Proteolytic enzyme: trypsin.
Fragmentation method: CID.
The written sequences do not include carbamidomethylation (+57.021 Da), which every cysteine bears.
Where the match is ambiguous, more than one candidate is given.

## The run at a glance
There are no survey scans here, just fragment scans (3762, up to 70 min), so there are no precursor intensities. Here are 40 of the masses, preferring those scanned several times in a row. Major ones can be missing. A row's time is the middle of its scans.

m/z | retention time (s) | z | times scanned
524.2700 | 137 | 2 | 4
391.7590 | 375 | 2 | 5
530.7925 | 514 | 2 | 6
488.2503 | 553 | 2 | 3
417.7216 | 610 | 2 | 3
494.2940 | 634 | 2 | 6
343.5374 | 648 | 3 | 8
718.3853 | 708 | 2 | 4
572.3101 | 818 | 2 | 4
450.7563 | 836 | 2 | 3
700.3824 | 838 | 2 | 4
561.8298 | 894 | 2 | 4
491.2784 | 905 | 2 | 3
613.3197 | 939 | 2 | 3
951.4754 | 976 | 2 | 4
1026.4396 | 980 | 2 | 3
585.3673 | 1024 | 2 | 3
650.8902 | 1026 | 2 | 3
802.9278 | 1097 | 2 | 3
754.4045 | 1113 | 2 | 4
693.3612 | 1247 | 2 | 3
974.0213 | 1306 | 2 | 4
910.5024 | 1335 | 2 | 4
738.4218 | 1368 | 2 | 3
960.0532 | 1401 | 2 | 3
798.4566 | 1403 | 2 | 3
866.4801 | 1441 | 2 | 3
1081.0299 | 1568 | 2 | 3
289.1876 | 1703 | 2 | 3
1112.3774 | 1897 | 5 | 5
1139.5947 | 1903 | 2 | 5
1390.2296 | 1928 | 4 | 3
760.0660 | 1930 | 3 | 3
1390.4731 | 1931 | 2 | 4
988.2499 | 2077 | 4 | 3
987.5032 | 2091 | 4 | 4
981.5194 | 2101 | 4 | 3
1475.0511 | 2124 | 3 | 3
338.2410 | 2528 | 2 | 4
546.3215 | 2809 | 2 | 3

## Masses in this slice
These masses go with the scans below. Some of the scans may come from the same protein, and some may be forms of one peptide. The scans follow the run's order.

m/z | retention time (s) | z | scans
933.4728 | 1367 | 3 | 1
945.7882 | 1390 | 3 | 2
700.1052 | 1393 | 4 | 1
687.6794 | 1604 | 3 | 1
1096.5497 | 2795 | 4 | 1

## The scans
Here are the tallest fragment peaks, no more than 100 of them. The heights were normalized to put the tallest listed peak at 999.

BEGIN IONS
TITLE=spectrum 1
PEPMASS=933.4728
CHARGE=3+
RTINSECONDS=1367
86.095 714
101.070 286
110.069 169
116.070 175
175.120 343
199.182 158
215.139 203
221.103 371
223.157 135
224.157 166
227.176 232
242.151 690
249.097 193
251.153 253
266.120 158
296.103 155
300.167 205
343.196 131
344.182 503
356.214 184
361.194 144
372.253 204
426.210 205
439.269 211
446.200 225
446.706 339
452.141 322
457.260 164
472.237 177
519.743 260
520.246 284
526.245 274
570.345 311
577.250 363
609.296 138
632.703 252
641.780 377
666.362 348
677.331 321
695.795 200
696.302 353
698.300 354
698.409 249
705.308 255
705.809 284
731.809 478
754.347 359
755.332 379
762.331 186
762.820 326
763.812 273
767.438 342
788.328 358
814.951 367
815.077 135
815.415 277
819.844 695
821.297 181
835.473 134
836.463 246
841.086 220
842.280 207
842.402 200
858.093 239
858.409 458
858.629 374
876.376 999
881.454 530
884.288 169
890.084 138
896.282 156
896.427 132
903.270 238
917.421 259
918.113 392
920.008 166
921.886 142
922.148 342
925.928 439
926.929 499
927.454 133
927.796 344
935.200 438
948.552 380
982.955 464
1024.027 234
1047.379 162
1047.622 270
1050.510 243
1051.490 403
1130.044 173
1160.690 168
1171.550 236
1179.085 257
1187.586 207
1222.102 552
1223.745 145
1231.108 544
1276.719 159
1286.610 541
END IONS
Fragment assignments:
Imm-L/I 86.10
Imm-Q 101.07
Imm-H 110.07
y1 175.12
a2 199.18
b2 227.18
internal-TLQ 343.20
internal-IET 344.18
b3 356.21
y7++ 446.20
b4 457.26
y8++ 519.74
y8++ M+1 520.25
b5 570.35
y9++ 577.25
y11-H2O++ 696.30
b6 698.41
y11++ 705.31
y11++ M+1 705.81
y6 754.35
y12++ 762.82
b14-NH3++ 814.95
y13++ 819.84
b7 835.47
y14++ 876.38
y15-NH3++ 917.42
y15++ 925.93
p-H2O+++ 927.45
p-NH3+++ 927.80
b8 948.55
b9 1047.62
b10 1160.69
y19++ 1171.55
b20-NH3++ 1179.09
b20++ 1187.59
y20++ 1222.10
b21++ 1231.11
y21++ 1286.61
Best candidate: IIETLQHIVLNN(+0.98)QQDFHDDVSYR - 0.40; IIETLQHIVLN(+0.98)NQQDFHDDVSYR - 0.30; IIETLQHIVLNNQQ(+0.98)DFHDDVSYR - 0.10; IIETLQHIVLNNQ(+0.98)QDFHDDVSYR - 0.05
These differ only in where the modification sits.

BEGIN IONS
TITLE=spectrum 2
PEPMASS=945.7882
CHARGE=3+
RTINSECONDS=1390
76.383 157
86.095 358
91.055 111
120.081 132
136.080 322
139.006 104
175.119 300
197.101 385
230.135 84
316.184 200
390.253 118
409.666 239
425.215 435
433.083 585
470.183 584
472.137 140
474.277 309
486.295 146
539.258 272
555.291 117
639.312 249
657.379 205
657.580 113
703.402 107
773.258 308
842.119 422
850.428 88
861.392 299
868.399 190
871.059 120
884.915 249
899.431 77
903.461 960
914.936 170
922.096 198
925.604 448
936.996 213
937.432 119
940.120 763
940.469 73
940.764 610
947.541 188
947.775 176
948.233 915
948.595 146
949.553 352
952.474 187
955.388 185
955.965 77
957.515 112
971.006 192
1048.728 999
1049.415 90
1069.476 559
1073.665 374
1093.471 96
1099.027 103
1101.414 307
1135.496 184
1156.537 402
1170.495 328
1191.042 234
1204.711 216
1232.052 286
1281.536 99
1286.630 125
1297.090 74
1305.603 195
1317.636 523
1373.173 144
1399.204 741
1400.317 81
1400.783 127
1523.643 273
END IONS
Fragment assignments: none made
Best candidate: no confident match

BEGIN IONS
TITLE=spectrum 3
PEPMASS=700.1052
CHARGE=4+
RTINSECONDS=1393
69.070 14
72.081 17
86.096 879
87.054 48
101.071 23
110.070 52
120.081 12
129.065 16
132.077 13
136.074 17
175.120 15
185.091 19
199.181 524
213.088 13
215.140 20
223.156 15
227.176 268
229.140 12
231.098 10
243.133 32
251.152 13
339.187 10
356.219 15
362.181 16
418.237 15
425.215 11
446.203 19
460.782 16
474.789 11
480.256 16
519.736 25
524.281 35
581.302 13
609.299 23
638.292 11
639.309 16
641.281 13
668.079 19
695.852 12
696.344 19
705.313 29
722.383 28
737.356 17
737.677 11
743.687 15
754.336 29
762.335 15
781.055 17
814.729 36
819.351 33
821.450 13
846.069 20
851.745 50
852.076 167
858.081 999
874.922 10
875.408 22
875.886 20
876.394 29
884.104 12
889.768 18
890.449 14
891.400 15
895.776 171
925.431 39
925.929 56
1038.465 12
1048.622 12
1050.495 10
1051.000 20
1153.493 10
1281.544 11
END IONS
Fragment assignments:
Imm-V 72.08
Imm-L/I 86.10
Imm-N 87.05
Imm-Q 101.07
Imm-H 110.07
Imm-F 120.08
Imm-Y 136.07
y1 175.12
a2 199.18
internal-ET-H2O 213.09
internal-TL 215.14
internal-HI-CO 223.16
b2 227.18
internal-ET 231.10
internal-IE 243.13
internal-HI 251.15
b3 356.22
b7++ 418.24
y3 425.22
y7++ 446.20
b8++ 474.79
internal-TLQH 480.26
y8++ 519.74
y4 524.28
y5 639.31
y10++ 641.28
p-NH3++++ 695.85
y11++ 705.31
y6 754.34
y12++ 762.34
y19+++ 781.06
y20+++ 814.73
y13++ 819.35
y14++ 875.89
y14++ M+1 876.39
y7 891.40
y15++ 925.43
y15++ M+1 925.93
y8 1038.47
y17++ 1050.50
y17++ M+1 1051.00
y9 1153.49
y10 1281.54
Best candidate: IIETLQHIVLNNQQDFHDDVSYR - 0.99

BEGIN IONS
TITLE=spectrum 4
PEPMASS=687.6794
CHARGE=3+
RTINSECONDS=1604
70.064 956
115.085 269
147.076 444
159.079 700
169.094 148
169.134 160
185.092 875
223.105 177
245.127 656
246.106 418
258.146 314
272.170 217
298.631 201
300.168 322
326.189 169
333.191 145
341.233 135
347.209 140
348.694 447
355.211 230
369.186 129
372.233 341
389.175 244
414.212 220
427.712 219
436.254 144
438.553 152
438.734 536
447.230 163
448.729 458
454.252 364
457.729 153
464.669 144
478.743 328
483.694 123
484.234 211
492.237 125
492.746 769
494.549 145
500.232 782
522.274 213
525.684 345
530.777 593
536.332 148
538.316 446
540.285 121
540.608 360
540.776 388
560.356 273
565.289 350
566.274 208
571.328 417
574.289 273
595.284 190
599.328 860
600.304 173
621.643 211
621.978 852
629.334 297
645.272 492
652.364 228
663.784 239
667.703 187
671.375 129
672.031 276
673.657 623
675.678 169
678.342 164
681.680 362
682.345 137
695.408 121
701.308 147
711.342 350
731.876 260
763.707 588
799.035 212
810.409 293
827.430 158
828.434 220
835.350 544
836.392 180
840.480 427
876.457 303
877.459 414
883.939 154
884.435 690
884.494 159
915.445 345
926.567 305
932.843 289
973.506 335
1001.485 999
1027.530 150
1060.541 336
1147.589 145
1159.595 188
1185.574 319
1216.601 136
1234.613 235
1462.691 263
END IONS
Fragment assignments:
Imm-P 70.06
b5++ 300.17
y2 333.19
b6++ 348.69
b3 355.21
b7++ 414.21
y7++ 438.73
b8-H2O++ 448.73
b8++ 457.73
b9-H2O++ 492.24
y9++ 530.78
b10-H2O++ 540.78
y10-H2O++ 565.29
y10++ 574.29
y4 595.28
b5 599.33
p-H2O+++ 681.68
b7-NH3 810.41
b7 827.43
y7 876.46
b9 1001.49
y9 1060.54
y10 1147.59
b11 1185.57
y11-H2O 1216.60
y11 1234.61
y13 1462.69
Best candidate: RPTPFPMSSPSPALDFWK - 0.99

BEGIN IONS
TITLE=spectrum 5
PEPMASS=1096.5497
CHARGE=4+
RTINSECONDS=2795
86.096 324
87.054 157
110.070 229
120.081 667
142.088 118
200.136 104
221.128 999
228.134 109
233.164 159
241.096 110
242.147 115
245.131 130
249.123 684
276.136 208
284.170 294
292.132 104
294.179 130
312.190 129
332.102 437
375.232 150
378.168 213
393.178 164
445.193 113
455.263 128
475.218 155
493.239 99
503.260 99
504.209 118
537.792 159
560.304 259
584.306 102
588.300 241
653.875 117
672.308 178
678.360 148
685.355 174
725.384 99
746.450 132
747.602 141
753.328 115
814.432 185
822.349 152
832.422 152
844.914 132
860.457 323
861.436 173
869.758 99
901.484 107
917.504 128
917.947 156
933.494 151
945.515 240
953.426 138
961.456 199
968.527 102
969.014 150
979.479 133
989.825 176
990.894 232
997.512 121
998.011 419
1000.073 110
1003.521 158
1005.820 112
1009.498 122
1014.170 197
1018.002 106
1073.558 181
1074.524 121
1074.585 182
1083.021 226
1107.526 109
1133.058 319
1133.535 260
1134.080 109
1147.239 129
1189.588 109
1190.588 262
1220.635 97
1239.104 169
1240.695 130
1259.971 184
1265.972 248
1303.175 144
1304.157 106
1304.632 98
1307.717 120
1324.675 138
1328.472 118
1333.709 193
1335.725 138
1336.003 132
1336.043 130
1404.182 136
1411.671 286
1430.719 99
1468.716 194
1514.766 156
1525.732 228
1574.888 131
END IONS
Fragment assignments:
Imm-L/I 86.10
Imm-N 87.05
Imm-H 110.07
Imm-F 120.08
a2 221.13
internal-NL 228.13
internal-LQ 242.15
b2 249.12
internal-QF 276.14
y2 284.17
internal-GCN 332.10
b3 378.17
internal-SFGT 393.18
internal-PLPF 455.26
b4 475.22
a5 560.30
b5 588.30
b6 685.36
b7 832.42
y7 860.46
y15++ 917.95
b8 945.52
y16++ 961.46
y8 997.51
y17-NH3++ 1009.50
y17++ 1018.00
b9 1073.56
y19++ 1133.06
y20++ 1189.59
b10 1220.64
y32+++ 1265.97
y22++ 1303.18
b11 1333.71
y34+++ 1336.00
y24++ 1411.67
b12-H2O 1430.72
y26++ 1525.73
Best candidate: TFEPLPFLQFIN(+0.98)LGCNLLTELSFGTFQAWHGMQFLHK - 0.50; TFEPLPFLQFINLGCN(+0.98)LLTELSFGTFQAWHGMQFLHK - 0.30; TFEPLPFLQFINLGCNLLTELSFGTFQAWHGMQFLHK isolated at M+1 - 0.10

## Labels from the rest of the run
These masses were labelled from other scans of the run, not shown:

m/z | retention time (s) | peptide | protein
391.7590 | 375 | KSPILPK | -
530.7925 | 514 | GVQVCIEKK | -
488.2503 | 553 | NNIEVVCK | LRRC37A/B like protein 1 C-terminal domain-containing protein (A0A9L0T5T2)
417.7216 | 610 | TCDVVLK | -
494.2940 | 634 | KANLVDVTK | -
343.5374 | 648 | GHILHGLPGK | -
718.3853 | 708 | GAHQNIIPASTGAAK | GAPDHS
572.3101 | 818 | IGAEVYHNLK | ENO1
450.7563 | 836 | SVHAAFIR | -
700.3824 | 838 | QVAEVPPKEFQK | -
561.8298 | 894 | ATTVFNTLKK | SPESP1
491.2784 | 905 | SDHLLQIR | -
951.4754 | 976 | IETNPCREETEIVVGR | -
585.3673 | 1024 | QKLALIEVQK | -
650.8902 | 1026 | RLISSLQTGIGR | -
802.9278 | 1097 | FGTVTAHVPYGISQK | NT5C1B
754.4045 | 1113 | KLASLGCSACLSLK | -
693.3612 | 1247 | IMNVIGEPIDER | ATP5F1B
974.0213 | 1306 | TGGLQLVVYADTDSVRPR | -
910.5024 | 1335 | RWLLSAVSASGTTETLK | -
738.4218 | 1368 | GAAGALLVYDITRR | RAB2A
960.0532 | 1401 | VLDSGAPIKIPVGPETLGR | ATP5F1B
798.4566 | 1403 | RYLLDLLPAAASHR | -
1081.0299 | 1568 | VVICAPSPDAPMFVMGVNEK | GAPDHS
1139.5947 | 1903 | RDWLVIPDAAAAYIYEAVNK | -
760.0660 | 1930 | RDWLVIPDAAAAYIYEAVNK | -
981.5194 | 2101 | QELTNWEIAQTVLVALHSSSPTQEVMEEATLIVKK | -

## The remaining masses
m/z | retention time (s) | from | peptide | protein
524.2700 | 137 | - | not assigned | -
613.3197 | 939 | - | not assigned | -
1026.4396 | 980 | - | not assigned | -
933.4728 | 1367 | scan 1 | IIETLQHIVLNN(+0.98)QQDFHDDVSYR (site uncertain) | -
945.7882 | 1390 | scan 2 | not assigned | -
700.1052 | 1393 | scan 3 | IIETLQHIVLNNQQDFHDDVSYR | -
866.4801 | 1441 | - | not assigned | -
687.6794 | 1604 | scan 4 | RPTPFPMSSPSPALDFWK | Chromosome 5 C1orf56 homolog (A0A9L0SLJ4)
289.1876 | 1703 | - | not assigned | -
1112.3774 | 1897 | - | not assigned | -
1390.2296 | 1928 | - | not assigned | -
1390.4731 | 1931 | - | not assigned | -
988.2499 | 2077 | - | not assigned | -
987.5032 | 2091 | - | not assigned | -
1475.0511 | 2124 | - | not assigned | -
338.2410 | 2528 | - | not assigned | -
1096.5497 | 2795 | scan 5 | TFEPLPFLQFIN(+0.98)LGCNLLTELSFGTFQAWHGMQFLHK (modification uncertain) | LRRC37A/B like protein 1 C-terminal domain-containing protein (A0A9L0T5T2)
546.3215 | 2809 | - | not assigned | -